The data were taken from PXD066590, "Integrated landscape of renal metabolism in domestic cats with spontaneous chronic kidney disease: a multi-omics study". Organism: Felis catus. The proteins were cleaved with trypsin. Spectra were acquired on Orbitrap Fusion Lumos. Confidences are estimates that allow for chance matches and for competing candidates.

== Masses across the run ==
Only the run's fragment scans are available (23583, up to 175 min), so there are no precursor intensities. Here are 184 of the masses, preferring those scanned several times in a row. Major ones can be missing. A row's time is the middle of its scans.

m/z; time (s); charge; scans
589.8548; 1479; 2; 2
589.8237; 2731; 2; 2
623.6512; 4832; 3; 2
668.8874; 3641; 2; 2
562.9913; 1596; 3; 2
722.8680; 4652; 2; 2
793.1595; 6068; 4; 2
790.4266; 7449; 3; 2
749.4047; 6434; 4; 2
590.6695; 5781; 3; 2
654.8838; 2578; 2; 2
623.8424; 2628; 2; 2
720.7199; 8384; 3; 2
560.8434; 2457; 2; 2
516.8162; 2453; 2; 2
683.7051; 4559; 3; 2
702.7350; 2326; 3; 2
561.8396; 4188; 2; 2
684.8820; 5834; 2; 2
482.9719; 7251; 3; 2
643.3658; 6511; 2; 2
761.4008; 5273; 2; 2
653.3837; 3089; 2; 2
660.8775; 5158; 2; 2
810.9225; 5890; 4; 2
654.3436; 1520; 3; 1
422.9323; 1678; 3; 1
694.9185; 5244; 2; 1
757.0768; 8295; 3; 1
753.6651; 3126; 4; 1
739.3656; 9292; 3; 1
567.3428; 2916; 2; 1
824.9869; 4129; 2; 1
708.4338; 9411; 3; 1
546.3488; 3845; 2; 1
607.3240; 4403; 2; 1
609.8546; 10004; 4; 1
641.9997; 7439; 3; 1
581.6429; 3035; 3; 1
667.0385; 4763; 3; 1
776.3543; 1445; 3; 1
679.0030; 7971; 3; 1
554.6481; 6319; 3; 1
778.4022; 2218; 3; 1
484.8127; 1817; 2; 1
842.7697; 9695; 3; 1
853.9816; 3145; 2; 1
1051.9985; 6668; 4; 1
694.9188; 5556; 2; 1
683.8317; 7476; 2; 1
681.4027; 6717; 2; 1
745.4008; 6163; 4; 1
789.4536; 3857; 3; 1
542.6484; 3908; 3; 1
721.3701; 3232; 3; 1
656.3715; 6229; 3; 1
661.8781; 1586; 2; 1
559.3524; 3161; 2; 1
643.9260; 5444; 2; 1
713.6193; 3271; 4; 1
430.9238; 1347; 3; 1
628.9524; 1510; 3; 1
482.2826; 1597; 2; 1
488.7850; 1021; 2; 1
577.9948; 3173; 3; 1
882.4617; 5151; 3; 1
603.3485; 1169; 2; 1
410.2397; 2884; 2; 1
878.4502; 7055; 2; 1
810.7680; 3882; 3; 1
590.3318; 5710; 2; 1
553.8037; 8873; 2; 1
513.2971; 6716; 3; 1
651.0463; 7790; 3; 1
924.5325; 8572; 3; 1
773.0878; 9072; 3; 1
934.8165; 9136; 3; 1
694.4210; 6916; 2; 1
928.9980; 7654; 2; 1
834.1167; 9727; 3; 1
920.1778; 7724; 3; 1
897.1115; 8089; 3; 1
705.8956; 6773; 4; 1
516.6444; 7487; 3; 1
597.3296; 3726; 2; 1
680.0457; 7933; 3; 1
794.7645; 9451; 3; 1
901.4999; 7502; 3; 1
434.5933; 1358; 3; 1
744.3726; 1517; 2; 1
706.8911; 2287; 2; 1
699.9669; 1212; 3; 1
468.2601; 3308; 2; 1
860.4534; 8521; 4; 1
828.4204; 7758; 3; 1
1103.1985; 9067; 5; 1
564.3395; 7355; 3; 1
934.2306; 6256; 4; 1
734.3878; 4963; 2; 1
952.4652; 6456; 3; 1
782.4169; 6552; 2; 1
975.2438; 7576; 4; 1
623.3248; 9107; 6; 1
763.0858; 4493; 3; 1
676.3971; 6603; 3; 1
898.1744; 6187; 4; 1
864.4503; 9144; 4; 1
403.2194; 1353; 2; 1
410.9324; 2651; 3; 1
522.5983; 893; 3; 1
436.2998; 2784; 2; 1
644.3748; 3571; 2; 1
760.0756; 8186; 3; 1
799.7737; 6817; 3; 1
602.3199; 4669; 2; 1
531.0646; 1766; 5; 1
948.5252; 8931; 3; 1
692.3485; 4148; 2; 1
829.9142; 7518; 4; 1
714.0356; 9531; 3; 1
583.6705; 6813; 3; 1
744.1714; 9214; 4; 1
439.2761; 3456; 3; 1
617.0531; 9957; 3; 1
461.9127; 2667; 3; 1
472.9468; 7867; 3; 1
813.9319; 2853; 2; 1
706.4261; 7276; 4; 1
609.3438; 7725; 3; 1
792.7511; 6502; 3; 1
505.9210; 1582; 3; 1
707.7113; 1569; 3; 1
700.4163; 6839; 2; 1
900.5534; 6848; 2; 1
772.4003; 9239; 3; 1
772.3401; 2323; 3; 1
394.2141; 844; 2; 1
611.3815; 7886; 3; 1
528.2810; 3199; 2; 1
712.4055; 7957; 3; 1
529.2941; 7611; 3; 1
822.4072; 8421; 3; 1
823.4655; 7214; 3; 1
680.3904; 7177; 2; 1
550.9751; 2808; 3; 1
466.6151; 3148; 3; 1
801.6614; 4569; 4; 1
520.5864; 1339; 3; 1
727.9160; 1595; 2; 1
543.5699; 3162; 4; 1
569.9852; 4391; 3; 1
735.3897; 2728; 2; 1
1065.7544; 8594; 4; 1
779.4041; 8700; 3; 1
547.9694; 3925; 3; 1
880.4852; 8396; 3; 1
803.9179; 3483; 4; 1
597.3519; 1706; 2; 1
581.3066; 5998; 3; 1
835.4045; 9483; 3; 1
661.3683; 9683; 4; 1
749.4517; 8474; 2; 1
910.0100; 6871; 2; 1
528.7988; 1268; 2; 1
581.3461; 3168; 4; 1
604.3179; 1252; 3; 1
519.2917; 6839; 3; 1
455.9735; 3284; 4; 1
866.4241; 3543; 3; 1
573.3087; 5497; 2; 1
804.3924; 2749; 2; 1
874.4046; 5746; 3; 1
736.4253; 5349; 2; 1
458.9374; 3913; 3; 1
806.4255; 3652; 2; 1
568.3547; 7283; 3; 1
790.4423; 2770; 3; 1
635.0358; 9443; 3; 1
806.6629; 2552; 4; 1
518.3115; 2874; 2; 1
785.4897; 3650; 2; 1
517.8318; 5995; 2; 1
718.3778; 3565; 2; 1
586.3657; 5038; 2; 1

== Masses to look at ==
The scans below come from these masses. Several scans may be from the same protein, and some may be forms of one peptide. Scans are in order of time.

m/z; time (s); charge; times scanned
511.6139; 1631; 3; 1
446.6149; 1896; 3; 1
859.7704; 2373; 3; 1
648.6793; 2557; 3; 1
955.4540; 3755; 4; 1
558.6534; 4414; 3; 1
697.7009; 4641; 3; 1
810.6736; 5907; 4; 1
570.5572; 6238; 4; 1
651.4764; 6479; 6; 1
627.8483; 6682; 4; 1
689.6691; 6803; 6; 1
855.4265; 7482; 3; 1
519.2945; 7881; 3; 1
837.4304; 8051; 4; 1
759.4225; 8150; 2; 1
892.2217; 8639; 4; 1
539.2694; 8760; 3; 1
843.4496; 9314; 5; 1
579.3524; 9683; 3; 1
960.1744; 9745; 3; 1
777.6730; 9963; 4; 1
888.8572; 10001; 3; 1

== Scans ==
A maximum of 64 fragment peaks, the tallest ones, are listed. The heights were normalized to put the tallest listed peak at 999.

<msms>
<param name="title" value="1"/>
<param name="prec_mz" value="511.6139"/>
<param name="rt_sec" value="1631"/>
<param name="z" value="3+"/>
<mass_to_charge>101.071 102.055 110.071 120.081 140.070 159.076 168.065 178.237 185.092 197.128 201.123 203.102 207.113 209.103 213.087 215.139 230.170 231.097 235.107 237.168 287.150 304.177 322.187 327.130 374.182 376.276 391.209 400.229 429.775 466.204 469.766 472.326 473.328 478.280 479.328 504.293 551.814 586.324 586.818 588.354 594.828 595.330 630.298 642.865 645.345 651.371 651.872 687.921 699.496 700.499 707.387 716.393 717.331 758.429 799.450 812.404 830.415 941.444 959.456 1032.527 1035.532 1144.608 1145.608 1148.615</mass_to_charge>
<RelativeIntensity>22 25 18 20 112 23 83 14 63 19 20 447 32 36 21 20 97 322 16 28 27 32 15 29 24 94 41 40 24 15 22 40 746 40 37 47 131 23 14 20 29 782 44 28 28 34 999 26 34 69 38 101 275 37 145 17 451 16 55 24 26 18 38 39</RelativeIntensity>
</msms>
Call: TEISFRPNDPK[TMT6plex] [firm, 99%]
What each peak is:
ion	m/z
y9²⁺	651.872
y8²⁺	595.330
y2	473.328
a2	203.102
b2	231.097
y5	799.450
y7²⁺	551.814
y10²⁺	716.393
tag ion	230.170
y1	376.276
internal-ISFR	504.293
internal-SFR	391.209
y6²⁺	478.280
y5²⁺	400.229
y10-H2O²⁺	707.387
internal-SF-CO	207.113
internal-FR	304.177
internal-PND	327.130
y9-H2O²⁺	642.865
y2²⁺	237.168
imm. E	102.055
y8-H2O²⁺	586.324
y6-NH3²⁺	469.766
b2-H2O	213.087
imm. F	120.081
internal-IS	201.123
y3	588.354
internal-SF	235.107
y8-NH3²⁺	586.818

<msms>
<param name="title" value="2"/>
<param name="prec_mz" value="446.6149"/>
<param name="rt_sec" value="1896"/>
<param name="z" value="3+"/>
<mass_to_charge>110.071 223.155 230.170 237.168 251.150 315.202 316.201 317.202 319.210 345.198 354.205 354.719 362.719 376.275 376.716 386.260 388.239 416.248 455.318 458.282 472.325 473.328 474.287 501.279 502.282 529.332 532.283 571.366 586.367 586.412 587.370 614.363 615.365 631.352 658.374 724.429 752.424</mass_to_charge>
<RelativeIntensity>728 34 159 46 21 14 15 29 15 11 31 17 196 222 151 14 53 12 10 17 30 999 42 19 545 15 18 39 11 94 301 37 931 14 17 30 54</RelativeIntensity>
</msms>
Call: [TMT6plex]-SANLHLPK[TMT6plex] [firm, 99%]
What each peak is:
ion	m/z
y2	473.328
b4	615.365
imm. H	110.071
b3	502.282
a4	587.370
y1	376.275
tag ion	230.170
b5²⁺	376.716
y3	586.412
b5	752.424
b2	388.239
y2²⁺	237.168
a3	474.287
internal-LH-CO	223.155
a5	724.429
b1	317.202
internal-LH	251.150
y2-H2O	455.318

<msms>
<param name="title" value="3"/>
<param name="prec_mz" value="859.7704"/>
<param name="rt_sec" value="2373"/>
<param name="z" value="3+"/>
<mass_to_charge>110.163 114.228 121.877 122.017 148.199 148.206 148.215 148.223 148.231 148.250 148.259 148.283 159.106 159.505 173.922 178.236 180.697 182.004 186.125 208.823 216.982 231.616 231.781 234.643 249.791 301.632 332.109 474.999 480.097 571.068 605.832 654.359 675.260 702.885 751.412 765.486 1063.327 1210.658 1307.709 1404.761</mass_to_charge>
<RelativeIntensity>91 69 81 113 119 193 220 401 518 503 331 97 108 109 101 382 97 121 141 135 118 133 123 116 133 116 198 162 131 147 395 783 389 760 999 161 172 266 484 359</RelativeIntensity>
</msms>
Call: none found

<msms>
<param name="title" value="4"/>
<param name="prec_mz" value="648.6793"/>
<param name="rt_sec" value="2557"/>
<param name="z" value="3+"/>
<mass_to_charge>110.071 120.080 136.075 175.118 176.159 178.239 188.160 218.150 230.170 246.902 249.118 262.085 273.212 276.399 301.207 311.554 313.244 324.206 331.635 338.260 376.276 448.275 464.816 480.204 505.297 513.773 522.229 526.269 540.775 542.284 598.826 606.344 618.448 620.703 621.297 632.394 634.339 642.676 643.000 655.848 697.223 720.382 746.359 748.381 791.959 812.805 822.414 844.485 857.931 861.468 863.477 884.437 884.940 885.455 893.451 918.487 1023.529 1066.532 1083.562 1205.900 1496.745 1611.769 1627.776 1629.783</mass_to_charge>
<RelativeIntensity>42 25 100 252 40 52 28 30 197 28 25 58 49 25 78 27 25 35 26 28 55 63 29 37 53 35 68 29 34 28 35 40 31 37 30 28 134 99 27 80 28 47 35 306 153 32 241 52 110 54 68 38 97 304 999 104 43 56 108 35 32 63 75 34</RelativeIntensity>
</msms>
Call: [TMT6plex]-AFGENIGYSEK[TMT6plex]DR [firm, 99%]
What each peak is:
ion	m/z
b5	748.381
b12²⁺	885.455
y1	175.118
y12²⁺	822.414
tag ion	230.170
b4	634.339
y7	1083.562
b7	918.487
imm. Y	136.075
p-H2O³⁺	642.676
y9²⁺	655.848
b1	301.207
y5	863.477
b2	448.275
y7-NH3	1066.532
b6	861.468
b3	505.297
a1	273.212
a5	720.382
a4	606.344
y8²⁺	598.826
y6²⁺	513.773
y3²⁺	324.206
y11	1496.745
y7²⁺	542.284
p-NH3³⁺	643.000
imm. F	120.080

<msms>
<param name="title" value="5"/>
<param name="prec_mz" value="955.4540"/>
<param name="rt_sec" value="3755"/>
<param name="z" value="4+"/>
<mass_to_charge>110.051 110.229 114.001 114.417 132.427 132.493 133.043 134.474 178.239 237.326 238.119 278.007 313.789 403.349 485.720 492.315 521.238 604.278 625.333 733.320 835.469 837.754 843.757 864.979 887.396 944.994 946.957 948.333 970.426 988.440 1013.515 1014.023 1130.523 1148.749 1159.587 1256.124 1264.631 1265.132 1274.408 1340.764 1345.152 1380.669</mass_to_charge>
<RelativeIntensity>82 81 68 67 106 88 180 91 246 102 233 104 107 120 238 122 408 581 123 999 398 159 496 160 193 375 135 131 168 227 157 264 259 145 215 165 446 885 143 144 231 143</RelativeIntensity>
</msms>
Call: [TMT6plex]-DGSDEPGTAAC[Carbamidomethyl]PNGSFHC[Carbamidomethyl]TNTGYK[TMT6plex]PLYISSR picked at isotope +1 [fair, 80%]; alternatively [TMT6plex]-DGSDEPGTAAC[Carbamidomethyl]PN[Deamidated]GSFHC[Carbamidomethyl]TNTGYK[TMT6plex]PLYISSR [speculative, 10%]
What each peak is under the best match:
ion	m/z
b5	733.320
y20²⁺ 13C	1265.132
b4	604.278
y20²⁺	1264.631
y7	835.469
y14²⁺	944.994
y15²⁺ 13C	1014.023
b10	1130.523
b8	988.440
b7	887.396
imm. C(cam)	133.043
b8-H2O	970.426
y20-NH3²⁺	1256.124
y13²⁺	864.979
y15²⁺	1013.515
y5	625.333

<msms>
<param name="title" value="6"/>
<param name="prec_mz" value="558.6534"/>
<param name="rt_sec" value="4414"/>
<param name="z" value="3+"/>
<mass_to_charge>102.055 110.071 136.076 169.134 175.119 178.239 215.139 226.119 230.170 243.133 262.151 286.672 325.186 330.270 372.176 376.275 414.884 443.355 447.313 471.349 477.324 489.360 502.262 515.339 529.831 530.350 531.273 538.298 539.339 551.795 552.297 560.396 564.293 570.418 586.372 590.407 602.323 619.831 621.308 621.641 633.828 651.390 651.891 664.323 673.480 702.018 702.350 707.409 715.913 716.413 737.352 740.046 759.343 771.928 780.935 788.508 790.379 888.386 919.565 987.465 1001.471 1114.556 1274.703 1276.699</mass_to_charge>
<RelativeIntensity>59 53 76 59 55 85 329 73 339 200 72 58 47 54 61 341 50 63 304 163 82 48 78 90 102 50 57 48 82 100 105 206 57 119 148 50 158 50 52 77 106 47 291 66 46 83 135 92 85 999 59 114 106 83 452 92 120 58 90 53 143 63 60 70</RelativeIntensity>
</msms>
Call: LEEMLNRDILAK[TMT6plex] [firm, 99%]
What each peak is:
ion	m/z
y10²⁺	716.413
y11²⁺	780.935
y1	376.275
tag ion	230.170
a2	215.139
y2	447.313
y9²⁺	651.891
y3	560.396
b2	243.133
y8²⁺	586.372
b8	1001.471
y7²⁺	529.831
y5	788.508
y10-H2O²⁺	707.409
y11-H2O²⁺	771.928
b9	1114.556
b3	372.176
imm. E	102.055
y4	673.480

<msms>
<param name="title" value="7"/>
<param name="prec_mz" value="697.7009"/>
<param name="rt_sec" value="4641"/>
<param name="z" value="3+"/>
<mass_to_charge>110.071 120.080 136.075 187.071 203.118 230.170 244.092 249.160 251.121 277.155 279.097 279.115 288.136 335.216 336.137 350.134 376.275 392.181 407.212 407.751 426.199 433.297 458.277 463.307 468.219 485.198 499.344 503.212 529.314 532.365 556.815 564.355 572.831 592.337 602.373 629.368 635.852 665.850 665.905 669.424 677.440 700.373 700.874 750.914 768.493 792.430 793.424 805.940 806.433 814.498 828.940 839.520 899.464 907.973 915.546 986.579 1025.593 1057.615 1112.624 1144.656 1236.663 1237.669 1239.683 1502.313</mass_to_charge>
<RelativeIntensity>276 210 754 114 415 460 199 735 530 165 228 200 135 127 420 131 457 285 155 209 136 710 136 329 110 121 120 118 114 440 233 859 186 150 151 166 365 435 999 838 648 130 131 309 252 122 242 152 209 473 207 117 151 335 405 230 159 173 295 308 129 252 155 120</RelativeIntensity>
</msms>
Call: IYDAQNELSAATHLTSK[TMT6plex] [firm, 99%]
What each peak is:
ion	m/z
y3	564.355
imm. Y	136.075
a2	249.160
y4	677.440
y5	814.498
tag ion	230.170
y1	376.275
y6	915.546
y15²⁺	907.973
y2	463.307
y12²⁺	750.914
y9	1144.656
b3	392.181
imm. H	110.071
y7	986.579
internal-YD	279.097
y5²⁺	407.751
y13-NH3²⁺	806.433
internal-NE	244.092
y9²⁺	572.831
y8	1057.615
y10²⁺	629.368
b2	277.155
y13-H2O²⁺	805.940
y15-NH3²⁺	899.464
y6²⁺	458.277
internal-YDA	350.134
y8²⁺	529.314
internal-DA	187.071

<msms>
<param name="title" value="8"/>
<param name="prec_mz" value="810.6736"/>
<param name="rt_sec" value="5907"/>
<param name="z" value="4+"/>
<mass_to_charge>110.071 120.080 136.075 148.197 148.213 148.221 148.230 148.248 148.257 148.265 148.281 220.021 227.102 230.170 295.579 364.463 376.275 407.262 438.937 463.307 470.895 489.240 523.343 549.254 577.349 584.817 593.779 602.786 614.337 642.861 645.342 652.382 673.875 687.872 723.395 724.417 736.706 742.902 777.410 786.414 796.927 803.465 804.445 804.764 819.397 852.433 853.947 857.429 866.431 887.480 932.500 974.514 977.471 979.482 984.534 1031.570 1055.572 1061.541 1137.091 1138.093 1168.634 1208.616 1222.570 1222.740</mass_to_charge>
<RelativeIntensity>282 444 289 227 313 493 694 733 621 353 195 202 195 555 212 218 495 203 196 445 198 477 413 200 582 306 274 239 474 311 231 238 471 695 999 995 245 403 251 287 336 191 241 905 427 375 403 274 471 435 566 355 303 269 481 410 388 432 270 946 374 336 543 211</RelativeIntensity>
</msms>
Call: unassigned
A peptide near this m/z would explain some peaks: [TMT6plex]-GEQTSSGTSSAFSSYFNSK[TMT6plex]/3 at m/z 810.73, with y1 376.275, y2 463.307, y3 577.349, b4 645.342, y4 724.417, y5 887.480, y6 974.514, b8 977.471, y7 1061.541, y8 1208.616, b11 1222.570

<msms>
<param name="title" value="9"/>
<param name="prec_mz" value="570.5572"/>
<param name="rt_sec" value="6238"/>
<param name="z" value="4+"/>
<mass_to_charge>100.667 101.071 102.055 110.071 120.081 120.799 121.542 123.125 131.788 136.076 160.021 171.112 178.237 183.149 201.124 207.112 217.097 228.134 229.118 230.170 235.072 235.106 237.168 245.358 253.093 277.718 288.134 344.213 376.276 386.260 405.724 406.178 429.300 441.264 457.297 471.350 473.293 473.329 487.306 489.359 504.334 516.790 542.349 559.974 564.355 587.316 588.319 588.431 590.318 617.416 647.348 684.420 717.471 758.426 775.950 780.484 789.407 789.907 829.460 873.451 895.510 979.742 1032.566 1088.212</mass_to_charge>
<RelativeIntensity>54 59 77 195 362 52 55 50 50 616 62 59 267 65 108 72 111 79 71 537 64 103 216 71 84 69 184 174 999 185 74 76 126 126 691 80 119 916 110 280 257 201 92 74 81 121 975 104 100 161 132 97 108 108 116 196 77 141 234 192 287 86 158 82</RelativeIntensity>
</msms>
Call: K[TMT6plex]DDLDGINFHDYLQK[TMT6plex] [firm, 98%]
What each peak is:
ion	m/z
y1	376.276
b3	588.319
imm. Y	136.076
tag ion	230.170
imm. F	120.081
y5	895.510
y2	504.334
y6²⁺	516.790
y4	780.484
imm. H	110.071
b6	873.451
y3	617.416
y6	1032.566
y11²⁺	789.907
y8²⁺	647.348
b2	473.293
y2-NH3	487.306
internal-DL-CO	201.124
y7²⁺	590.318
internal-HD	253.093
internal-IN	228.134
internal-DL	229.118
internal-GI	171.112
imm. Q	101.071

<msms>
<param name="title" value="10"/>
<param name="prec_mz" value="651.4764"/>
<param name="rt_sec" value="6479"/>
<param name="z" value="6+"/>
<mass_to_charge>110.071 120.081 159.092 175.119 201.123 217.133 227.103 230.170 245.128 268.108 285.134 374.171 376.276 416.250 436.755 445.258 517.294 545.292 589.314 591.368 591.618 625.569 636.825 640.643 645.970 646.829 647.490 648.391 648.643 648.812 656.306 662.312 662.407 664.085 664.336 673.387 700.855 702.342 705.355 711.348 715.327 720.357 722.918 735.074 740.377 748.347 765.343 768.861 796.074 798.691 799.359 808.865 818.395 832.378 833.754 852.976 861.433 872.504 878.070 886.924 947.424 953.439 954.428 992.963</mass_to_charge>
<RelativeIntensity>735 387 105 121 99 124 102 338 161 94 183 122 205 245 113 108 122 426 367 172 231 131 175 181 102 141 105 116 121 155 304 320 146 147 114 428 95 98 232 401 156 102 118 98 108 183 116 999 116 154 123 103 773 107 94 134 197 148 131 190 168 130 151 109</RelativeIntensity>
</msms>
Call: WEK[TMT6plex]PFEPEHTTEEDFHVDEDTTVRVPMMSR [good, 90%]
What each peak is:
ion	m/z
y13²⁺	768.861
y14²⁺	818.395
imm. H	110.071
b3	673.387
y12²⁺	711.348
imm. F	120.081
y10²⁺	589.314
tag ion	230.170
b14³⁺	662.312
b9²⁺	705.355
y15³⁺	591.618
y15²⁺	886.924
internal-FH	285.134
y16³⁺	640.643
b8²⁺	636.825
y2-NH3	245.128
p-NH3⁶⁺ 13C	648.812
y20³⁺	798.691
y11²⁺	646.829
y22³⁺	878.070
y24³⁺	953.439
internal-PFE	374.171
y1	175.119
p-NH3⁶⁺	648.643
b14²⁺	992.963
y21³⁺	832.378
imm. W	159.092
y6	720.357
internal-EP	227.103
internal-TV	201.123
y6-H2O	702.342

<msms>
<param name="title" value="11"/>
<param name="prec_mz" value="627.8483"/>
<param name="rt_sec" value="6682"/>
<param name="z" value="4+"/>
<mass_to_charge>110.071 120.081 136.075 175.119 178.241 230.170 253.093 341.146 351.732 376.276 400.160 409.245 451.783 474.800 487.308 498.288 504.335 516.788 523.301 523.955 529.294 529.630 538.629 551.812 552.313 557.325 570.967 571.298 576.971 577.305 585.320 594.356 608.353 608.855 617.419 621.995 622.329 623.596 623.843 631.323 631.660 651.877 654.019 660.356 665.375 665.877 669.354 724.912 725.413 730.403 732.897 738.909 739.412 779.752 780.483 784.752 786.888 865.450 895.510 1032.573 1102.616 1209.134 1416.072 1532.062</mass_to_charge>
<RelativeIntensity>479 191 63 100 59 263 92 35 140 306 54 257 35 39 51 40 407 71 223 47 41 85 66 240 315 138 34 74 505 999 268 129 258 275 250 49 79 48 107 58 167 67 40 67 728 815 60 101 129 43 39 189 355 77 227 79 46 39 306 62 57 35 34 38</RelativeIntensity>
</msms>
Compared with scan 9, this peptide measures about 229.16 Da heavier. Shared peaks include scan 9's y1, y2, y3, y4, y5, y6 and y6²⁺. Shifted by that mass: that scan's b6 to 1102.616.
Call: [TMT6plex]-K[TMT6plex]DDLDGINFHDYLQK[TMT6plex] [firm, 99%]
What each peak is:
ion	m/z
b11³⁺ 13C	577.305
b8²⁺ 13C	665.877
b8²⁺	665.375
b11³⁺	576.971
imm. H	110.071
y2	504.335
b6²⁺ 13C	552.313
y5	895.510
y1	376.276
b7²⁺ 13C	608.855
tag ion	230.170
b7²⁺	608.353
b3²⁺	409.245
y3	617.419
b6²⁺	551.812
y4	780.483
b5²⁺	523.301
imm. F	120.081
b9²⁺	738.909
b2²⁺	351.732
p-NH3⁴⁺ 13C	623.843
internal-HD	253.093
y6²⁺	516.788
b10³⁺	538.629
imm. Y	136.075
y6	1032.573
b12³⁺	631.323
b6	1102.616
internal-FHD	400.160
y2-NH3	487.308
p-NH3⁴⁺	623.596
b9-NH3²⁺	730.403

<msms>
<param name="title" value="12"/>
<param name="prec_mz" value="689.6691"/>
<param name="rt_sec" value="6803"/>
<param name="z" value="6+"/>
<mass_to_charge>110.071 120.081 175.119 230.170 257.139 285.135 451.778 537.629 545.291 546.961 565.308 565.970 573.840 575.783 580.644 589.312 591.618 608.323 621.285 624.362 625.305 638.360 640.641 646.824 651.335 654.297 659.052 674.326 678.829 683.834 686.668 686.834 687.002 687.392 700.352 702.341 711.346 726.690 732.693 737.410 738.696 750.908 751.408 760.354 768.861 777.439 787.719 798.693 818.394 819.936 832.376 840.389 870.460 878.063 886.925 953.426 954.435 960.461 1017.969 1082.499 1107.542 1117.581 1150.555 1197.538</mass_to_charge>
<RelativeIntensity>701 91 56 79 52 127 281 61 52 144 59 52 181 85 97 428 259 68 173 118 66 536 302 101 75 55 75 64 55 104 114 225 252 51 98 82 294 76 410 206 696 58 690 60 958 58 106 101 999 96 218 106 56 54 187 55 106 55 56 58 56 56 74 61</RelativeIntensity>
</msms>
Relative to scan 10, the neutral mass is about 229.16 Da heavier. Recurring here: that scan's y14²⁺, y15²⁺, y15³⁺, y16³⁺, y20³⁺, y21³⁺, y22³⁺ and y24³⁺. Shifted by that mass, divided by the ion's charge: that scan's b8²⁺ to 751.408, b9²⁺ to 819.936, b14²⁺ to 1107.542, b14³⁺ to 738.696.
Call: [TMT6plex]-WEK[TMT6plex]PFEPEHTTEEDFHVDEDTTVRVPMMSR [firm, 99%]
What each peak is:
ion	m/z
y14²⁺	818.394
y13²⁺	768.861
imm. H	110.071
b14³⁺	738.696
b8²⁺	751.408
b6²⁺	638.360
y10²⁺	589.312
y16³⁺	640.641
y12²⁺	711.346
b3²⁺	451.778
y15³⁺	591.618
p-NH3⁶⁺ 13C	687.002
p-NH3⁶⁺	686.834
y21³⁺	832.376
y15²⁺	886.925
b5²⁺	573.840
y5	621.285
b9³⁺	546.961
internal-FH	285.135
p-H2O⁶⁺	686.668
b15³⁺	787.719
y20³⁺	798.693
y11²⁺	646.824
b13³⁺	700.352
b10³⁺	580.644
b9²⁺	819.936
imm. F	120.081
y6-H2O	702.341
tag ion	230.170
y20²⁺	1197.538
y13-NH3²⁺	760.354
y18²⁺	1082.499
b14²⁺	1107.542
y1	175.119
y17²⁺	1017.969
b10²⁺	870.460
y16²⁺	960.461
y24³⁺	953.426
y22³⁺	878.063
internal-FH-CO	257.139
b2	545.291

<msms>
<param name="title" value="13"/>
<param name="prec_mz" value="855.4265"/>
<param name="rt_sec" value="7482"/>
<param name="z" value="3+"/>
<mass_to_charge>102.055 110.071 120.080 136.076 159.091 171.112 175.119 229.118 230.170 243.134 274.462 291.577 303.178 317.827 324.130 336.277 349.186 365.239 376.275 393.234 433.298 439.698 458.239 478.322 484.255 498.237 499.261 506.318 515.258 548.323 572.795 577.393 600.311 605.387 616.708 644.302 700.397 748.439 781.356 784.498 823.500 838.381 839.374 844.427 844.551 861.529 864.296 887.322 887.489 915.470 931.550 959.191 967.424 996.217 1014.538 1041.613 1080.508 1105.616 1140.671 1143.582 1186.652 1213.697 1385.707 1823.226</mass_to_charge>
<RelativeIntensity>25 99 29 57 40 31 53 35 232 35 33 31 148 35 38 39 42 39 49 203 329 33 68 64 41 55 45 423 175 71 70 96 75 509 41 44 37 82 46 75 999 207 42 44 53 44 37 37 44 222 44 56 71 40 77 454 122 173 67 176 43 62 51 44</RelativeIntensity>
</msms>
Call: RDVQTPFAVELEVLEGHEPDAGR [firm, 99%]
What each peak is:
ion	m/z
b8	915.470
y8	838.381
b10	1143.582
y5	515.258
y3	303.178
y10	1080.508
imm. H	110.071
b9	1014.538
b5	600.311
y9	967.424
b8²⁺	458.239
y1	175.119
b12	1385.707
y7	781.356
b4	499.261
b7	844.427
y6	644.302
b6²⁺	349.186
internal-EGH	324.130
imm. F	120.080
imm. E	102.055

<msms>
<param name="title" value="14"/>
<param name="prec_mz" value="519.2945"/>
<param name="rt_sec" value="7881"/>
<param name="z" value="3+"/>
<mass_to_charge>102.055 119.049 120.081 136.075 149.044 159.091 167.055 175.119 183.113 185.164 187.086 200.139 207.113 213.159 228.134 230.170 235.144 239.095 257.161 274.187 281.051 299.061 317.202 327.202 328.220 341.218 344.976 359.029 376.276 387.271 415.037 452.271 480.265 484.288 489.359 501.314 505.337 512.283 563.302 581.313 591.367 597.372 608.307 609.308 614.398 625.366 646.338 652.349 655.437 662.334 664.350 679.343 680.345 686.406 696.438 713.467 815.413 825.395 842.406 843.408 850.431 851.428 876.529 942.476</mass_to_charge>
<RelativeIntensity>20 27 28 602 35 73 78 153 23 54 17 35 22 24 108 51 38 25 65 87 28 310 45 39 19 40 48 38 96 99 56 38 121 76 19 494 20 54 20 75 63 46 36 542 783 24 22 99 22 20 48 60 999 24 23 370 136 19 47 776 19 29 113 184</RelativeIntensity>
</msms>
Call: [TMT6plex]-SYEAYVLNIVR [firm, 99%]
What each peak is:
ion	m/z
b4	680.345
y5	614.398
b5	843.408
imm. Y	136.075
b3	609.308
y4	501.314
y6	713.467
b6	942.476
y1	175.119
a5	815.413
b2	480.265
y7	876.529
internal-LN	228.134
y3	387.271
a4	652.349
y2	274.187
y4-NH3	484.288
a3	581.313
y2-NH3	257.161
internal-VL-CO	185.164
tag ion	230.170
y5-NH3	597.372
b1	317.202
internal-LNI	341.218
internal-VLN	327.202
a2	452.271
internal-LN-CO	200.139
internal-VL	213.159
y6-NH3	696.438
b4-H2O	662.334
imm. E	102.055
b5-H2O	825.395

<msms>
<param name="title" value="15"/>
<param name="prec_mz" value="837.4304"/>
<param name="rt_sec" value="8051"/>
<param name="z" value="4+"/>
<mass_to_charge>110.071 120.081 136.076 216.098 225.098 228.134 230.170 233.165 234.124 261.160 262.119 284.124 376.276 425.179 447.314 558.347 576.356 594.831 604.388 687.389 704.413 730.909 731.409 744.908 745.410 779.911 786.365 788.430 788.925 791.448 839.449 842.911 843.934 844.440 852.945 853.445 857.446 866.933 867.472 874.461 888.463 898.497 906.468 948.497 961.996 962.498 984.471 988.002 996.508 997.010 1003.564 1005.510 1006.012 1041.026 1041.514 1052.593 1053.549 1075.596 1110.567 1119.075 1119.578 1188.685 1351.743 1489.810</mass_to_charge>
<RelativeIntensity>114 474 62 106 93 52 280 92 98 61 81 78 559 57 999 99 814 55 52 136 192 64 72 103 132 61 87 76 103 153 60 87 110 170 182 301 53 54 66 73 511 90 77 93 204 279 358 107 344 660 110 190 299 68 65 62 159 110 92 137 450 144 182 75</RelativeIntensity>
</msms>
Call: FLEDVK[TMT6plex]NLYHSEAFSINFGDSQEAK[TMT6plex] [firm, 99%]
What each peak is:
ion	m/z
y2	447.314
y3	576.356
b15-H2O²⁺ 13C	997.010
y1	376.276
b13²⁺	888.463
imm. F	120.081
b15-H2O²⁺	996.508
b12²⁺ 13C	853.445
b15²⁺ 13C	1006.012
tag ion	230.170
b14²⁺ 13C	962.498
b14²⁺	961.996
y4	704.413
b15²⁺	1005.510
b12²⁺	852.945
b9	1351.743
b12-H2O²⁺ 13C	844.440
b16-NH3²⁺	1053.549
y5	791.448
b8	1188.685
b17²⁺	1119.075
y4-NH3	687.389
b10²⁺ 13C	745.410
imm. H	110.071
b7	1075.596
b12-H2O²⁺	843.934
internal-SQ	216.098
b10²⁺	744.908
b11²⁺ 13C	788.925
y3-H2O	558.347
internal-NF-CO	234.124
internal-HS	225.098
y8	1110.567
a2	233.165
internal-NF	262.119
y6	906.468
b11²⁺	788.430
imm. Y	136.076
b11-NH3²⁺	779.911
b2	261.160
internal-HSEA	425.179
internal-NL	228.134

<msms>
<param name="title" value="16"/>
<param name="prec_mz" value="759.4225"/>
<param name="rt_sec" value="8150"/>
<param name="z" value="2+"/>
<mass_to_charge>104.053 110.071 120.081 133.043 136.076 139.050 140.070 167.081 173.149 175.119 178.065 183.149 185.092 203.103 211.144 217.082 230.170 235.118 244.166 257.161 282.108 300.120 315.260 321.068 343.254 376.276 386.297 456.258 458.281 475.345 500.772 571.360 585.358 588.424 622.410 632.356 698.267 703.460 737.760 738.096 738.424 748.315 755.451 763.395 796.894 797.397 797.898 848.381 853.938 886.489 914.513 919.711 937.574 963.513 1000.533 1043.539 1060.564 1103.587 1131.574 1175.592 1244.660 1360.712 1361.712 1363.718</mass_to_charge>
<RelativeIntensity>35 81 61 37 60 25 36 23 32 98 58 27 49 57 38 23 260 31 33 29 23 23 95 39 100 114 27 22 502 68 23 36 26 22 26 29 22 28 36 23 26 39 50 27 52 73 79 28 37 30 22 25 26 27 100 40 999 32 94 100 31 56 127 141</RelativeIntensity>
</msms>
Call: [TMT6plex]-IDPSIMGGMIVR [firm, 99%]
What each peak is:
ion	m/z
y10	1060.564
b2	458.281
tag ion	230.170
b8	1000.533
b1	343.254
y11	1175.592
y1	175.119
a1	315.260
b9	1131.574
b5	755.451
internal-PS	185.092
y10-NH3	1043.539
imm. M	104.053
a9	1103.587
b10	1244.660
b6	886.489
y6	632.356
y2-NH3	257.161
y9	963.513
y7	763.395
internal-DPS	300.120
internal-DPS-H2O	282.108
internal-PS-H2O	167.081

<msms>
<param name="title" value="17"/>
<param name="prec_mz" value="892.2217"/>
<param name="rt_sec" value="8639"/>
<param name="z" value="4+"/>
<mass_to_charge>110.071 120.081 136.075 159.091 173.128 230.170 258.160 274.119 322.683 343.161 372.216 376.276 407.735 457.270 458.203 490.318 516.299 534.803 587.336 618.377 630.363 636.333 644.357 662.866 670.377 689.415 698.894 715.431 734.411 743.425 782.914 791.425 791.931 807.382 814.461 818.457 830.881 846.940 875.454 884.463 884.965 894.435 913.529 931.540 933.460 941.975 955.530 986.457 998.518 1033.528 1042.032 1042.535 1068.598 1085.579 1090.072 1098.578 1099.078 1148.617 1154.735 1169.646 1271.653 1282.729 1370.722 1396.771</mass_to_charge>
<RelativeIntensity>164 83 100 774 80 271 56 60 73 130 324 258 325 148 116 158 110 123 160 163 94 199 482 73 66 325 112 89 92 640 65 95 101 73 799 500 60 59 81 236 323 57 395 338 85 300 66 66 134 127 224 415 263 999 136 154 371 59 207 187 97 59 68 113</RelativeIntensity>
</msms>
Call: [TMT6plex]-ASQAGVAVGDWVLSIDGENAGGLTHIEAQNK[TMT6plex] [firm, 99%]
What each peak is:
ion	m/z
b10	1085.579
b7	814.461
imm. W	159.091
b6	743.425
y5	818.457
b5	644.357
y18²⁺ 13C	1042.535
b8	913.529
y19²⁺ 13C	1099.078
y6	931.540
y4	689.415
y15²⁺ 13C	884.965
y16²⁺	941.975
tag ion	230.170
y7	1068.598
y1	376.276
y15²⁺	884.463
y18²⁺	1042.032
y8	1169.646
imm. H	110.071
y3	618.377
b4	587.336
y2	490.318
y19²⁺	1098.578
y6-H2O²⁺	457.270
y19-NH3²⁺	1090.072
y17²⁺	998.518
internal-AVGD	343.161
y18-NH3²⁺	1033.528
y7²⁺	534.803
internal-VGDW	458.203
y11	1396.771
y11²⁺	698.894
b3	516.299
y13²⁺ 13C	791.931
b11	1271.653
y13²⁺	791.425
y12²⁺	734.411
a6	715.431
y16-NH3²⁺	933.460
y15-H2O²⁺	875.454
b12	1370.722
y10²⁺	670.377
y13-NH3²⁺	782.914
y14-H2O²⁺	846.940
y9	1282.729

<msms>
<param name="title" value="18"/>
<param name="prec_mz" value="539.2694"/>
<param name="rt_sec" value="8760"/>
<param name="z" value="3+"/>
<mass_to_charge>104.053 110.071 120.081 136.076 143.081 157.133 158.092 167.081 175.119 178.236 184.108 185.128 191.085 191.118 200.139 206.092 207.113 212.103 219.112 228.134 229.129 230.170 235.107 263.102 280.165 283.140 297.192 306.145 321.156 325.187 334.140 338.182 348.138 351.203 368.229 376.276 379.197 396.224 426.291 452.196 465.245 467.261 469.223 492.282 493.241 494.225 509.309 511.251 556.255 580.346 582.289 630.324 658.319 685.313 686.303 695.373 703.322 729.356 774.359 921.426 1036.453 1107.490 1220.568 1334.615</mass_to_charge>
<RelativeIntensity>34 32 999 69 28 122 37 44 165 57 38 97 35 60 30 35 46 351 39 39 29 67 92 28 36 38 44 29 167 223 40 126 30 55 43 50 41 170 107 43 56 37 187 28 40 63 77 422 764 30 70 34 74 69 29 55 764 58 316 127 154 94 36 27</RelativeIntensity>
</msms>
Call: IAPNLADFAFSMYR [firm, 99%]
What each peak is:
ion	m/z
imm. F	120.081
y5	703.322
y4	556.255
internal-PNLAD	511.251
internal-PN	212.103
y6	774.359
internal-PNL	325.187
y3	469.223
b4	396.224
y2-NH3	321.156
y1	175.119
y8	1036.453
y7	921.426
y2	338.182
a2	157.133
b2	185.128
y9	1107.490
internal-FS	235.107
b5	509.309
internal-PNLADF	658.319
y5-H2O	685.313
imm. Y	136.076
internal-FA-CO	191.118
b7	695.373
internal-FS-CO	207.113
a4	368.229
y3-NH3	452.196
b4-NH3	379.197
internal-ADF	334.140
internal-NL	228.134
internal-FA	219.112
internal-APN	283.140
internal-PN-CO	184.108
y1-NH3	158.092
y10	1220.568
imm. M	104.053
internal-NL-CO	200.139
b6	580.346
internal-AFS	306.145
y5-NH3	686.303
b5-NH3	492.282
internal-DF	263.102
y11	1334.615

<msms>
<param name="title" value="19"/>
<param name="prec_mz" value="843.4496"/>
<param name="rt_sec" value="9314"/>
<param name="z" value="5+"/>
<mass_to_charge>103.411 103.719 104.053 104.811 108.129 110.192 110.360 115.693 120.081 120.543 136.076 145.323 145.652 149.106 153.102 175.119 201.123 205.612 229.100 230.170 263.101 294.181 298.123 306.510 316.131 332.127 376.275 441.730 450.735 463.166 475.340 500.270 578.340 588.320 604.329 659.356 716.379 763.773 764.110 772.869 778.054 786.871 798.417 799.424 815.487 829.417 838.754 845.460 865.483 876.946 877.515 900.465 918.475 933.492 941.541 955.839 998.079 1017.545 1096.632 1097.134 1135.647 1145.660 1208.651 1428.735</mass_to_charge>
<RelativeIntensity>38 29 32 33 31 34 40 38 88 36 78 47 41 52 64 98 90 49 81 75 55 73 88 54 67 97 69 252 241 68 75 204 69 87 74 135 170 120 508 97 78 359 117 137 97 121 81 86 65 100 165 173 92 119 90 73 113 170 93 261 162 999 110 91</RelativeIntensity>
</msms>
Call: [TMT6plex]-GTEAAGTTVM[Oxidation]EAIPMSMPPTIQFNK[TMT6plex]PFVIILYDR [speculative, 30%]; alternatively [TMT6plex]-GTEAAGTTVMEAIPM[Oxidation]SMPPTIQFNK[TMT6plex]PFVIILYDR [speculative, 30%]; alternatively [TMT6plex]-GTEAAGTTVMEAIPMSM[Oxidation]PPTIQFNK[TMT6plex]PFVIILYDR [speculative, 30%]
What each peak is under the best match:
ion	m/z
y17²⁺	1145.660
y17³⁺	764.110
y16²⁺	1097.134
b8-H2O	900.465
b9	1017.545
b6	716.379
y12²⁺	877.515
y9	1135.647
b7-H2O	799.424
b5	659.356
y14²⁺	998.079
y1	175.119
b8	918.475
y13²⁺	941.541
internal-TV	201.123
internal-PMS-H2O	298.123
imm. F	120.081
b4	588.320
internal-PM	229.100
imm. Y	136.076
tag ion	230.170
internal-PMS	316.131
imm. M	104.053

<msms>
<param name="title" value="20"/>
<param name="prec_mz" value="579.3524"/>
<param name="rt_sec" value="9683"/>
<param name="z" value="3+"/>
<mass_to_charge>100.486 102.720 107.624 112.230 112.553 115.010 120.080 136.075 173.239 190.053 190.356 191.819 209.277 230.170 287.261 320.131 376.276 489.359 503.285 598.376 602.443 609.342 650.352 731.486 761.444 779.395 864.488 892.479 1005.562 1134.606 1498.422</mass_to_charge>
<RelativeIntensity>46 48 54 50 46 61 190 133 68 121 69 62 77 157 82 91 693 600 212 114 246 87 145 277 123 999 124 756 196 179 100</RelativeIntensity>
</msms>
Call: [TMT6plex]-IC[Carbamidomethyl]FELLELLK[TMT6plex] [firm, 99%]
What each peak is:
ion	m/z
b4	779.395
b5	892.479
y1	376.276
y2	489.359
y4	731.486
y3	602.443
b2	503.285
b6	1005.562
imm. F	120.080
b7	1134.606
tag ion	230.170
b3	650.352
a5	864.488

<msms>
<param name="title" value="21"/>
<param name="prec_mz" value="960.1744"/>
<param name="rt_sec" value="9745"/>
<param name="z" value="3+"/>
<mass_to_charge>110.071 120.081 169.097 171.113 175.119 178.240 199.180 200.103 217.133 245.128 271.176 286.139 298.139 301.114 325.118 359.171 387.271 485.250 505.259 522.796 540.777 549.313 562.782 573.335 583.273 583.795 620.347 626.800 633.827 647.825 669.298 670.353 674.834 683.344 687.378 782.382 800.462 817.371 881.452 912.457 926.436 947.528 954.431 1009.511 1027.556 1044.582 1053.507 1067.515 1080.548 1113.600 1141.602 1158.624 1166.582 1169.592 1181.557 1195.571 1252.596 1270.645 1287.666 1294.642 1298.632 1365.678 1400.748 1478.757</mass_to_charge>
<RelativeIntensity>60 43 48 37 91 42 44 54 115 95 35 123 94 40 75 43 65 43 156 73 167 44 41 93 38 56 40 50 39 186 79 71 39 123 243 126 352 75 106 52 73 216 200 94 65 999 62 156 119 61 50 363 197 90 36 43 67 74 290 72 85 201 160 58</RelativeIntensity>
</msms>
Call: LGDPAEYAHLVQAIIENPFINGEVIR [firm, 99%]
What each peak is:
ion	m/z
y9	1044.582
y10	1158.624
y7	800.462
y11	1287.666
y6	687.378
y8	947.528
b13	1365.678
b9	954.431
b11	1166.582
b12²⁺	647.825
y12	1400.748
b10	1067.515
b13²⁺	683.344
b3	286.139
internal-PF-CO	217.133
internal-PF	245.128
internal-PAE	298.139
y5	573.335
y1	175.119
internal-PAEYAH	669.298
b8	817.371
y11-NH3	1270.645
a9	926.436
y9²⁺	522.796
b12	1294.642
y6-NH3	670.353
y3	387.271
y9-NH3	1027.556
imm. H	110.071
b14	1478.757
b11²⁺	583.795
internal-QA	200.103
y10-NH3	1141.602
internal-PA	169.097
imm. F	120.081
internal-NPF	359.171
internal-YAHL	485.250
internal-NGE	301.114
b13-NH3²⁺	674.834
b6	583.273
b2	171.113
y2-NH3	271.176

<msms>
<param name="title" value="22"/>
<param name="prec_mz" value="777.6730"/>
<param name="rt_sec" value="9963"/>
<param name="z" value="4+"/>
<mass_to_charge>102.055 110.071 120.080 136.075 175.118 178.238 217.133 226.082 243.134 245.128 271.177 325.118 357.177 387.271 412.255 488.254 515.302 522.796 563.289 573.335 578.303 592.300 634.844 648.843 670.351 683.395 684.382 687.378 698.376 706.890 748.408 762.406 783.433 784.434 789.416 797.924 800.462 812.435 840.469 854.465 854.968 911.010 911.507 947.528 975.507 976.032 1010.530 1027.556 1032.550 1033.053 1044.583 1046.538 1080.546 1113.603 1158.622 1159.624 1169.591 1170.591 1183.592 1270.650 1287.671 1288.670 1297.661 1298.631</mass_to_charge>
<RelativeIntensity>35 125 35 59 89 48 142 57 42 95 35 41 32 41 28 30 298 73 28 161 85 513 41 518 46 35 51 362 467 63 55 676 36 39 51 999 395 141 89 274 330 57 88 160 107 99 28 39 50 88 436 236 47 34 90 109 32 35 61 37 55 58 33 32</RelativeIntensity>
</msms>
Compared with scan 21, the neutral mass is about 229.16 Da heavier. The peaks in common include scan 21's y5, y6, y7, y8, y9, y9²⁺, y10 and y11. Shifted by that mass, divided by the ion's charge: scan 21's b3 to 515.302, b6 to 812.435, b8 to 1046.538, b9 to 1183.592, b11²⁺ to 698.376.
Call: [TMT6plex]-LGDPAEYAHLVQAIIENPFINGEVIR [firm, 99%]
What each peak is:
ion	m/z
b13²⁺	797.924
b12²⁺	762.406
b10²⁺	648.843
b9²⁺	592.300
b11²⁺	698.376
y9	1044.583
y7	800.462
y6	687.378
b14²⁺ 13C	854.968
b3	515.302
b14²⁺	854.465
b8	1046.538
y5	573.335
y8	947.528
internal-PF-CO	217.133
b6	812.435
imm. H	110.071
y10 13C	1159.624
internal-PF	245.128
y10	1158.622
y1	175.118
b17²⁺ 13C	1033.053
b15²⁺ 13C	911.507
y9²⁺	522.796
b9	1183.592
imm. Y	136.075
y23-NH3²⁺	1288.670
b15²⁺	911.010
y11	1287.671
b13-NH3²⁺	789.416
b17²⁺	1032.550
y6-NH3	670.351
internal-IE	243.134
y3	387.271
y9-NH3	1027.556
y14-NH3²⁺	784.434
y11-NH3	1270.650
y7-NH3	783.433
y2-NH3	271.177
b5	683.395
imm. E	102.055
imm. F	120.080
internal-IEN	357.177
internal-LVQA	412.255

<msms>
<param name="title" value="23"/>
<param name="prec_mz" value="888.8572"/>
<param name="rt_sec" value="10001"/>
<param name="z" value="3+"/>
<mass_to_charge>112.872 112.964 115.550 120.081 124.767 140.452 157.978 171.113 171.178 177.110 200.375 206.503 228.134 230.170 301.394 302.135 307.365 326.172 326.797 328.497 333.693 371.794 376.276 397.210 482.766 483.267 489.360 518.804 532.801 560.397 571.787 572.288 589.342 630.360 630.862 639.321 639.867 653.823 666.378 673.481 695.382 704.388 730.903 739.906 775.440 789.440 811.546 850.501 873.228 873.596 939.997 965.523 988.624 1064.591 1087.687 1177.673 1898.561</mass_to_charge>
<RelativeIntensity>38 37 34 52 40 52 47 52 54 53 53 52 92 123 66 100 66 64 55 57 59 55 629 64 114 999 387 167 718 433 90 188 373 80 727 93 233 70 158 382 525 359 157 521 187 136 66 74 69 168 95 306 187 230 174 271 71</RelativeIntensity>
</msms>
Call: [TMT6plex]-VHAELADVLTEAVVDSILAIK[TMT6plex] [firm, 99%]
What each peak is:
ion	m/z
b7²⁺	483.267
b10-H2O²⁺	630.862
b8²⁺	532.801
y1	376.276
b11-H2O²⁺	695.382
b12²⁺	739.906
y3	560.397
y2	489.360
y4	673.481
b9²⁺	589.342
b11²⁺	704.388
b7	965.523
b9	1177.673
b10²⁺	639.867
b8	1064.591
y7	988.624
y8	1087.687
y6	873.596
b4	666.378
b12-H2O²⁺	730.903
b13²⁺	789.440
tag ion	230.170
internal-TEA	302.135
b16²⁺	939.997
b6	850.501
b4²⁺	333.693
internal-AV	171.113

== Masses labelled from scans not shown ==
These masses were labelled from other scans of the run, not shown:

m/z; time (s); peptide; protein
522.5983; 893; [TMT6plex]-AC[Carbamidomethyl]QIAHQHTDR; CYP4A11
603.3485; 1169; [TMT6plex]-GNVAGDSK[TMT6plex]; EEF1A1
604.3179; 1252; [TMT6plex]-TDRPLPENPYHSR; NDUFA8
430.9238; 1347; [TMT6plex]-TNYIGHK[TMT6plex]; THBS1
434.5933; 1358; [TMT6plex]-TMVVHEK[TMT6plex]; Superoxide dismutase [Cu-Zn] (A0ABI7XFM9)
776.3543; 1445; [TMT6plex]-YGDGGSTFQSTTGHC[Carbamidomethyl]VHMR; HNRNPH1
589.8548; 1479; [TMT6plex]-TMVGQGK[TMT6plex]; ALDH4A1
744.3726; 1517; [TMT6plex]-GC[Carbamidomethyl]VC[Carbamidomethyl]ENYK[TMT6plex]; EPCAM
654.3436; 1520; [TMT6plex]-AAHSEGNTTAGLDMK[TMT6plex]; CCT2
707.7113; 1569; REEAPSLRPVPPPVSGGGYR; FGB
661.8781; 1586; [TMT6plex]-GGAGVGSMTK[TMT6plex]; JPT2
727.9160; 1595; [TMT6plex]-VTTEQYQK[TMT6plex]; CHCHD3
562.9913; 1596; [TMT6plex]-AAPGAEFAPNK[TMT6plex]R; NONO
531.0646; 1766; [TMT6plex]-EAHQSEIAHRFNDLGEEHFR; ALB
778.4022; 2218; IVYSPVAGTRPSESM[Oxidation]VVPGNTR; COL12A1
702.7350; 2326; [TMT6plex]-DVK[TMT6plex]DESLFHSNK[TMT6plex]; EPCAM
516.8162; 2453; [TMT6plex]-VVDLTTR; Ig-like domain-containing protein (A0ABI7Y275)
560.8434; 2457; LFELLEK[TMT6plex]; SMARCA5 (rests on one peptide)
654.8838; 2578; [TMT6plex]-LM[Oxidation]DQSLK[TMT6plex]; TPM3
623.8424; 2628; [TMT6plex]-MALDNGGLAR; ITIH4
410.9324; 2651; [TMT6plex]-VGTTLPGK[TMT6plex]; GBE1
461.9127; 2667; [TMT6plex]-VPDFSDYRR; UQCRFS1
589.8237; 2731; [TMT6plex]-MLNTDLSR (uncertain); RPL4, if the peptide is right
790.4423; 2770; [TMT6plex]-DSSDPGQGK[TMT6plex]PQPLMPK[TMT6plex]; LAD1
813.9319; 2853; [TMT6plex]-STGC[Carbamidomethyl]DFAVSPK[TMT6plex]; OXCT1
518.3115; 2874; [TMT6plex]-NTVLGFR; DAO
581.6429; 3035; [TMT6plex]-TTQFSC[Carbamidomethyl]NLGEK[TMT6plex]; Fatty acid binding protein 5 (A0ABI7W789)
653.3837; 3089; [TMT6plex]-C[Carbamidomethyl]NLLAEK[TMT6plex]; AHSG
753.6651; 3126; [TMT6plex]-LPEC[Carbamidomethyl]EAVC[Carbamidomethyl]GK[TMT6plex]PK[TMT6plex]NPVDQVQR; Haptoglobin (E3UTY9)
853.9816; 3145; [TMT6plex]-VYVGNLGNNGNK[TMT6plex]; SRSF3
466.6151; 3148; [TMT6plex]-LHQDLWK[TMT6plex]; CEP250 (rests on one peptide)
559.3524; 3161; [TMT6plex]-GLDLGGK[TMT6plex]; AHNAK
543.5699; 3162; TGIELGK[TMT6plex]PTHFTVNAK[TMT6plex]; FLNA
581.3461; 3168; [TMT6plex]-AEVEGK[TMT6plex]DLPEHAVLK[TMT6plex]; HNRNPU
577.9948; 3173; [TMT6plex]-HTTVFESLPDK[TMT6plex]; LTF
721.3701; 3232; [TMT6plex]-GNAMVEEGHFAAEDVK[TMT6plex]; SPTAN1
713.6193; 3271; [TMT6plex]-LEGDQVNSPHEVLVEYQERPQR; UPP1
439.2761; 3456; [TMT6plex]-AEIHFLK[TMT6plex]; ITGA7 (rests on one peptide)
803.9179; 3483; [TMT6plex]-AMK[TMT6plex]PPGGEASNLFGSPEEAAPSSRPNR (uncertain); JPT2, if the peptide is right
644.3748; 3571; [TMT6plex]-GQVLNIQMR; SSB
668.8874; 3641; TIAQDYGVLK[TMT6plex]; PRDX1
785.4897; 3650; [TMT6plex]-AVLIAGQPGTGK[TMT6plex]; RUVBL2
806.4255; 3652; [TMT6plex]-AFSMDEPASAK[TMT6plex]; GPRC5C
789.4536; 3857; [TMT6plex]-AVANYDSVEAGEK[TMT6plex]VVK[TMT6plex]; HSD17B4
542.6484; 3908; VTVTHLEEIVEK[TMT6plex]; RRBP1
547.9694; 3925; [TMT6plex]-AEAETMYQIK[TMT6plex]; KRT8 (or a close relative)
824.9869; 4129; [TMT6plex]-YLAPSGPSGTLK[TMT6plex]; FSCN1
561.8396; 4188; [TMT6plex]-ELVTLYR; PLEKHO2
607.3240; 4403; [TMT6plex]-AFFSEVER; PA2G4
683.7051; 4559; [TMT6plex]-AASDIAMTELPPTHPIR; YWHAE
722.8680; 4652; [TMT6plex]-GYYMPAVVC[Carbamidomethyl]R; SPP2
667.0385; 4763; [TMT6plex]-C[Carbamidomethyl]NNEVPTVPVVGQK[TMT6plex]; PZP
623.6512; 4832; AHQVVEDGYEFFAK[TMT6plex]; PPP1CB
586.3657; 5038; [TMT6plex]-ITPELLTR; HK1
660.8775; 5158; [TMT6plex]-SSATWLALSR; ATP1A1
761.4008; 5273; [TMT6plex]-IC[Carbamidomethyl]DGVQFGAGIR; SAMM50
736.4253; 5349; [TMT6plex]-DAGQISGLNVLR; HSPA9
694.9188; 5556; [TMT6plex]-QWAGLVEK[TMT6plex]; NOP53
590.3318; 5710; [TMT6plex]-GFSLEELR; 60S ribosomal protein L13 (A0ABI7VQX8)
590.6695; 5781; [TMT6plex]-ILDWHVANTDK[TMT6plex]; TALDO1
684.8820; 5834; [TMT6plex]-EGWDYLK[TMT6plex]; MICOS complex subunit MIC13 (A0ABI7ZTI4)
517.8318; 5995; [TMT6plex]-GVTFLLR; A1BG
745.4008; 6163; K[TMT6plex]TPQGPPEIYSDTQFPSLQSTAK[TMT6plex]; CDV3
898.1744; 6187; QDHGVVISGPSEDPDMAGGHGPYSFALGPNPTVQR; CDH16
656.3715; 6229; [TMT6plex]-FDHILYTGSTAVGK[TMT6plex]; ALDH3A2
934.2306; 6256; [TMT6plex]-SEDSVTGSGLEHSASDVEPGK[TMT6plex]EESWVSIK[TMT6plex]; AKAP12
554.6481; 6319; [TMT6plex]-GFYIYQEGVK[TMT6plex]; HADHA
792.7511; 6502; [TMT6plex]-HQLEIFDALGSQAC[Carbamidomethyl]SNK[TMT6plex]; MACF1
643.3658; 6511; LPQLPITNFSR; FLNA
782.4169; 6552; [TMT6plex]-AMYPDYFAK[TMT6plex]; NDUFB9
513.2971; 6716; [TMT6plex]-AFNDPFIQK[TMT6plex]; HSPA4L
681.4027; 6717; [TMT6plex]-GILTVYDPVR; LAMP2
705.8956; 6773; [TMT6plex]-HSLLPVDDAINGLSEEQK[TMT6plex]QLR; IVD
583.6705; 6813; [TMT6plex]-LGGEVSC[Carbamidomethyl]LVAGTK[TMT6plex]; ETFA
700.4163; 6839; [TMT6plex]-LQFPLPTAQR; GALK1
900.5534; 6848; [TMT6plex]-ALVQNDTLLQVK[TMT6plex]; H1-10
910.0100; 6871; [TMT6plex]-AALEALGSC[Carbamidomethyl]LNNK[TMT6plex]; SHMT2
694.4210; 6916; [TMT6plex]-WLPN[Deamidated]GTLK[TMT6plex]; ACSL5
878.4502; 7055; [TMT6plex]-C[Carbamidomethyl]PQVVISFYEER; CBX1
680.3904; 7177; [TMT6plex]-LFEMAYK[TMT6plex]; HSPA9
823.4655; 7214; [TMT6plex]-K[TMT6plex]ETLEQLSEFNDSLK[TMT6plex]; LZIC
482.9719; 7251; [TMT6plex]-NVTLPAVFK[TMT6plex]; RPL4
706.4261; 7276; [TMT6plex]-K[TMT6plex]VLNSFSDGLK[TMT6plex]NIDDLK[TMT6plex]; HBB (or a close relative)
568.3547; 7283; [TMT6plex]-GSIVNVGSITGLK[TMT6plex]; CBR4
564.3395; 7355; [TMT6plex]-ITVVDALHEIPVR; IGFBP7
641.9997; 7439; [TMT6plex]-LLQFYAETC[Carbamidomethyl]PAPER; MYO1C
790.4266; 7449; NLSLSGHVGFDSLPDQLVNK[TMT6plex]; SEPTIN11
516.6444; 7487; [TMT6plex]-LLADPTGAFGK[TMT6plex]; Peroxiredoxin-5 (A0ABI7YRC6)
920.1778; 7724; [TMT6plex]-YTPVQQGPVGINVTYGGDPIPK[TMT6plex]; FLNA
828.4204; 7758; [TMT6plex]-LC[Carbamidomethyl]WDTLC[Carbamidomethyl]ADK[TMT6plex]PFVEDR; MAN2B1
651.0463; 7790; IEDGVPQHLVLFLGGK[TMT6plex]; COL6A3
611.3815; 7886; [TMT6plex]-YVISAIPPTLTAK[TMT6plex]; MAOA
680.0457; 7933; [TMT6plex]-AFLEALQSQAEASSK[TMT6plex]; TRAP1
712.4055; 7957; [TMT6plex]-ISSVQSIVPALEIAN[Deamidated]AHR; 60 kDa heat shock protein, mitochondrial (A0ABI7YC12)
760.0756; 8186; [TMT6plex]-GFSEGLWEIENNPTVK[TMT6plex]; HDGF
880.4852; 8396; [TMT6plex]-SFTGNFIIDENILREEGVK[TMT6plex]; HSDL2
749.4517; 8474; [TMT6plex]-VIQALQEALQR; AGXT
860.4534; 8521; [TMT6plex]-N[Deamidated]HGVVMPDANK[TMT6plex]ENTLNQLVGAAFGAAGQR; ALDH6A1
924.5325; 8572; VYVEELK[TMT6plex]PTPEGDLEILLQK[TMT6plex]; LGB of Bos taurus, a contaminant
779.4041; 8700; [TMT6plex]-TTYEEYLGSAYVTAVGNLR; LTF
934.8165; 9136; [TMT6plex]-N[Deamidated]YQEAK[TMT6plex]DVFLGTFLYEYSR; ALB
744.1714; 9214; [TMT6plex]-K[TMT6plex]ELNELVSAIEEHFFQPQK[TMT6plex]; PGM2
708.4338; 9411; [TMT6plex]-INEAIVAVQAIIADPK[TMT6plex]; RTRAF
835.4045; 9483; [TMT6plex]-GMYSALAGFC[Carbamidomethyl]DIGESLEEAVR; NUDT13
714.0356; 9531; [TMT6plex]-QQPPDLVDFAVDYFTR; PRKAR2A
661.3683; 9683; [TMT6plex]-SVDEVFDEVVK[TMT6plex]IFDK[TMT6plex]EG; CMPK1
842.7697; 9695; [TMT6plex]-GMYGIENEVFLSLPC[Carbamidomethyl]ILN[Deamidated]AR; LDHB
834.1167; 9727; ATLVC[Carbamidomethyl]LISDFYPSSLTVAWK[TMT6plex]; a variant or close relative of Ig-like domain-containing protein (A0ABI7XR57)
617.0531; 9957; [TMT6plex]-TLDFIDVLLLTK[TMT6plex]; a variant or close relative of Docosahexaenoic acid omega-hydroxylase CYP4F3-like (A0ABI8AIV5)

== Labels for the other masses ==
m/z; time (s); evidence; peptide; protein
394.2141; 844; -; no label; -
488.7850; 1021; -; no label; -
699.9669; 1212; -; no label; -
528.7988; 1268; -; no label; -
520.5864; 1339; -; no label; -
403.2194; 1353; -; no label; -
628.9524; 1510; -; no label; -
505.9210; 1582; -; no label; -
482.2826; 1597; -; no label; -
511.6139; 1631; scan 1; TEISFRPNDPK[TMT6plex]; ATP1B1
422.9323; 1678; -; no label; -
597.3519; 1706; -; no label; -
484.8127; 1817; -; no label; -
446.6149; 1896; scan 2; [TMT6plex]-SANLHLPK[TMT6plex]; SERPINA4
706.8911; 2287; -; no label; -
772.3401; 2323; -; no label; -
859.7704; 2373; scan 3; no label; -
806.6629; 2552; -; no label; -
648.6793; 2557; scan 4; [TMT6plex]-AFGENIGYSEK[TMT6plex]DR; ATP1B1
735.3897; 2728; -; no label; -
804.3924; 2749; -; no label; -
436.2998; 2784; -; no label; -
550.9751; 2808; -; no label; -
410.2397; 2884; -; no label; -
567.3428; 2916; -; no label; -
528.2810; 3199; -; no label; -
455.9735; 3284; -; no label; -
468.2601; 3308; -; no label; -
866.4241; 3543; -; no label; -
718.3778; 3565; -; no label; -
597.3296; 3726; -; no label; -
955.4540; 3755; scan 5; [TMT6plex]-DGSDEPGTAAC[Carbamidomethyl]PNGSFHC[Carbamidomethyl]TNTGYK[TMT6plex]PLYISSR picked at isotope +1 (uncertain); PRKCSH
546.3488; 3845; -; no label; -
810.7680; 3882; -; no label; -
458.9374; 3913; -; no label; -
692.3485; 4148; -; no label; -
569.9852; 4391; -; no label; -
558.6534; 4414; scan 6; LEEMLNRDILAK[TMT6plex]; SERPINA4
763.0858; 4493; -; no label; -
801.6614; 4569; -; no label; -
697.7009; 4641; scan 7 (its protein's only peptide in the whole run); IYDAQNELSAATHLTSK[TMT6plex]; APPL1 (rests on one peptide)
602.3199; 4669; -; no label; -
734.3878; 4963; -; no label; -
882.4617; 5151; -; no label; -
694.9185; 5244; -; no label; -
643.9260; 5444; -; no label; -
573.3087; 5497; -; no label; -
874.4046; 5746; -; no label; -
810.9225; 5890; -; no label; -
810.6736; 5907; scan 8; no label; -
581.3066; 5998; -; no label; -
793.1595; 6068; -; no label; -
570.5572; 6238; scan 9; K[TMT6plex]DDLDGINFHDYLQK[TMT6plex]; AIG1-type G domain-containing protein (A0ABI8AAE0)
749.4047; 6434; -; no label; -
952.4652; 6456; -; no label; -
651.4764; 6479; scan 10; WEK[TMT6plex]PFEPEHTTEEDFHVDEDTTVRVPMMSR; SERPINA4
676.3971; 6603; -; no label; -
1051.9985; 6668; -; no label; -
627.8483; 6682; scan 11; [TMT6plex]-K[TMT6plex]DDLDGINFHDYLQK[TMT6plex]; AIG1-type G domain-containing protein (A0ABI8AAE0)
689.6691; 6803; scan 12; [TMT6plex]-WEK[TMT6plex]PFEPEHTTEEDFHVDEDTTVRVPMMSR; SERPINA4
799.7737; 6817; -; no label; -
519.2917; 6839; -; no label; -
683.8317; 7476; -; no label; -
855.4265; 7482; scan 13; RDVQTPFAVELEVLEGHEPDAGR; Acyl-CoA thioesterase 2 (A0ABI8A1C5)
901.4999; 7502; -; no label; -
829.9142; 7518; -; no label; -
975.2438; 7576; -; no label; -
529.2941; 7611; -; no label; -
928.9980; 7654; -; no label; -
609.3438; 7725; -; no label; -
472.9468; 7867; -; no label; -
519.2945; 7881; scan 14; [TMT6plex]-SYEAYVLNIVR; ATP1B1
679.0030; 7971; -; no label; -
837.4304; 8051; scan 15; FLEDVK[TMT6plex]NLYHSEAFSINFGDSQEAK[TMT6plex]; SERPINA4
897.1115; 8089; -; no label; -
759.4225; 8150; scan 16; [TMT6plex]-IDPSIMGGMIVR; ATP5PO
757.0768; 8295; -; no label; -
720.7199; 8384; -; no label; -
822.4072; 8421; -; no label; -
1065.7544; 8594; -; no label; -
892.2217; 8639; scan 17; [TMT6plex]-ASQAGVAVGDWVLSIDGENAGGLTHIEAQNK[TMT6plex]; PDLIM7
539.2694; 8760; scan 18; IAPNLADFAFSMYR; SERPINA4
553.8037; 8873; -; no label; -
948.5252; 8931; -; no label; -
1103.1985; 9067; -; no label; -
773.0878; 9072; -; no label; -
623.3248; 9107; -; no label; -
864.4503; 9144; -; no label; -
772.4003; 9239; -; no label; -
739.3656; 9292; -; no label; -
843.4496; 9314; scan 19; [TMT6plex]-GTEAAGTTVM[Oxidation]EAIPMSMPPTIQFNK[TMT6plex]PFVIILYDR (site uncertain); SERPINA4
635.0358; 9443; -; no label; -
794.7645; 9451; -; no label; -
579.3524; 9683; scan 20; [TMT6plex]-IC[Carbamidomethyl]FELLELLK[TMT6plex]; SF3B1
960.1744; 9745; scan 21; LGDPAEYAHLVQAIIENPFINGEVIR; HSD17B10
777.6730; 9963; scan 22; [TMT6plex]-LGDPAEYAHLVQAIIENPFINGEVIR; HSD17B10
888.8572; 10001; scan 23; [TMT6plex]-VHAELADVLTEAVVDSILAIK[TMT6plex]; CCT6A
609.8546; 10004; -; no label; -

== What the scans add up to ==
- Scans 1, 4 and 14: 3 peptides of Sodium/potassium-transporting ATPase subunit beta (ATP1B1, A0ABI7W9M3). These scans cover residues 86-107 and 278-290 of its 303 residues.
- Scans 2, 6, 10, 12, 15, 18 and 19: 6 peptides of Serpin domain-containing protein (SERPINA4, A0ABI7Y024). These scans cover residues 117-130, 221-245, 285-314, 354-365, 374-381 and 435-468 of its 500 residues.